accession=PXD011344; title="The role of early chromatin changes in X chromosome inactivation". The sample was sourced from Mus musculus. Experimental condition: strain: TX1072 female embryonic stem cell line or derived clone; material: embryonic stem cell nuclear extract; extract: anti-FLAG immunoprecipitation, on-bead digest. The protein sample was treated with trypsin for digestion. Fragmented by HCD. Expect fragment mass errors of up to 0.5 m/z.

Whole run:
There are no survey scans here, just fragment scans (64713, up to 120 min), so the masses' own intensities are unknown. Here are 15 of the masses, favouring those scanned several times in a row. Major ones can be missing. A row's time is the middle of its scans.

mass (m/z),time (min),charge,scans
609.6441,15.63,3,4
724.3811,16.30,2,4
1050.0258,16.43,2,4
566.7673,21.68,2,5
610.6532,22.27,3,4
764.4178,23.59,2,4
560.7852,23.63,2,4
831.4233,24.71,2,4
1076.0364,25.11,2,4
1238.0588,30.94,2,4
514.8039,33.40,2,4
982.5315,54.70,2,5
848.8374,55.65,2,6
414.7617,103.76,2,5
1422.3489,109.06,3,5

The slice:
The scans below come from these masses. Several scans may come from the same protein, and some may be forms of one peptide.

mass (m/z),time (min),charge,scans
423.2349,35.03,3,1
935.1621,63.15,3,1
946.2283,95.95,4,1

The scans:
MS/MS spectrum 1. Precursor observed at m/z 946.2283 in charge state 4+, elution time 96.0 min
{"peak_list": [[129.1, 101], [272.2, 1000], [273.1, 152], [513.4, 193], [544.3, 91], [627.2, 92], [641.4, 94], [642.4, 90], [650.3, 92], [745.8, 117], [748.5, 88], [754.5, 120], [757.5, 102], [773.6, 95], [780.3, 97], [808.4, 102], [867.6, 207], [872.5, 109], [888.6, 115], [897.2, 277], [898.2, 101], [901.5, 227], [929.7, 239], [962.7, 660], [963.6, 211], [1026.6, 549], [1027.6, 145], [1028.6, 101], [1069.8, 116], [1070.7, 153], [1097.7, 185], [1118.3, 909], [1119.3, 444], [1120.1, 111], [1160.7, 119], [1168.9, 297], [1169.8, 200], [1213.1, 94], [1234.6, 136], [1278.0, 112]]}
Peak assignments: 272.2 y2 +PR; 757.5 y6; 962.7 y15^2+; 1069.8 y17^2+ +TI; 1118.3 y18^2+ +P; 745.8 y18^3+; 1168.9 y19^2+ +T; 1234.6 y20^2+ +M; 1278.0 y21^2+ +S; 641.4 b6; 754.5 b7 +L; 901.5 b8 +F; 1070.7 b19^2+; 773.6 b14^2+ or y19-H2O^3+; 872.5 y7 or b16^2+
Sequence: IKDNAVLFPDISMTPTIPWSPNRQWDEQLDPR with an M+2 precursor 0.65 or IKDNAVLFPDISMTPTIPWSPN[Deamidated]RQWDEQLDPR with an M+1 precursor 0.15 or IKDNAVLFPDISMTPTIPWSPNRQ[Deamidated]WDEQLDPR with an M+1 precursor 0.05
A deamidated peptide is hard to tell from a heavier isotope of the unmodified one.
Protein: Probable helicase with zinc finger domain (Helz, Q6DFV5)

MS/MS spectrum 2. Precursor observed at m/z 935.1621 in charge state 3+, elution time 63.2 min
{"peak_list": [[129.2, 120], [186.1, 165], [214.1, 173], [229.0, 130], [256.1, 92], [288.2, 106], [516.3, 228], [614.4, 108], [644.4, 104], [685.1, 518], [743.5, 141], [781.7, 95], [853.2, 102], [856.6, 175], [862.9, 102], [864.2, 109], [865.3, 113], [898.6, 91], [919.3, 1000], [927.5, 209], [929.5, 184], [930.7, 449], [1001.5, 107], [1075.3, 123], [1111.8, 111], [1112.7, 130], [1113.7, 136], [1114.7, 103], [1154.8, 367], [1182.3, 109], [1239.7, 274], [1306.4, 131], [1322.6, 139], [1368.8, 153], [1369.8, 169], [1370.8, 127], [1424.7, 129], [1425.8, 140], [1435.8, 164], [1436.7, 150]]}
Peak assignments: 516.3 y5; 644.4 y6 +K; 743.5 y7 +V; 856.6 y8 +I; 927.5 y9 +A; 1113.7 y10 +W; 1368.8 y13 +PGT; 685.1 y13^2+; 1075.3 y20^2+; 864.2 y25^3+; 214.1 b2 +NV; 1322.6 b13; 1435.8 b14 +L; 853.2 b25^3+; 129.2 y1-H2O; 186.1 a2; 929.5 p-H2O^3+; 1114.7 y10 iso1; 1436.7 b14 iso1
Sequence: NVLSAAVHQSEEGLPGTWAIVKPGNTK 0.90
Protein: F-box only protein 34 (Fbxo34, Q80XI1)

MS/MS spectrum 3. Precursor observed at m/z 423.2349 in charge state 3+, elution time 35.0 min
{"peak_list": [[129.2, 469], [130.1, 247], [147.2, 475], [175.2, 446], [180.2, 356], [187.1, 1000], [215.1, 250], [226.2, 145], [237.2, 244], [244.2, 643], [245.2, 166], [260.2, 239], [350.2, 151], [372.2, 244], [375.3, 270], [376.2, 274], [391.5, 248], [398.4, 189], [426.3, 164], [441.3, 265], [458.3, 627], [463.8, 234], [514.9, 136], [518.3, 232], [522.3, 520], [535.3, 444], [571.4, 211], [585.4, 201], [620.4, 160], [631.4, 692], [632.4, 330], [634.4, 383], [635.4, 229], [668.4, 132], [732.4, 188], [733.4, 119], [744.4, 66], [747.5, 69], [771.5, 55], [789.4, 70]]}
Peak assignments: 147.2 y1 +K; 244.2 y2 +P; 372.2 y3 +Q; 535.3 y4 +Y; 620.4 b5; 129.2 y1-H2O; 226.2 y2-H2O; 518.3 y4-NH3
Sequence: NFKVMIYQPK 0.85 or KDDPVLVAGEPK 0.10
Another sequence also explains some of the peaks.

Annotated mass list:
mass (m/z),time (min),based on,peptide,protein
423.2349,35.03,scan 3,NFKVMIYQPK,-
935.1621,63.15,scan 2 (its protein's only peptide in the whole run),NVLSAAVHQSEEGLPGTWAIVKPGNTK,Fbxo34 (rests on one peptide)
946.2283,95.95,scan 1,IKDNAVLFPDISMTPTIPWSPNRQWDEQLDPR with an M+2 precursor (uncertain),Helz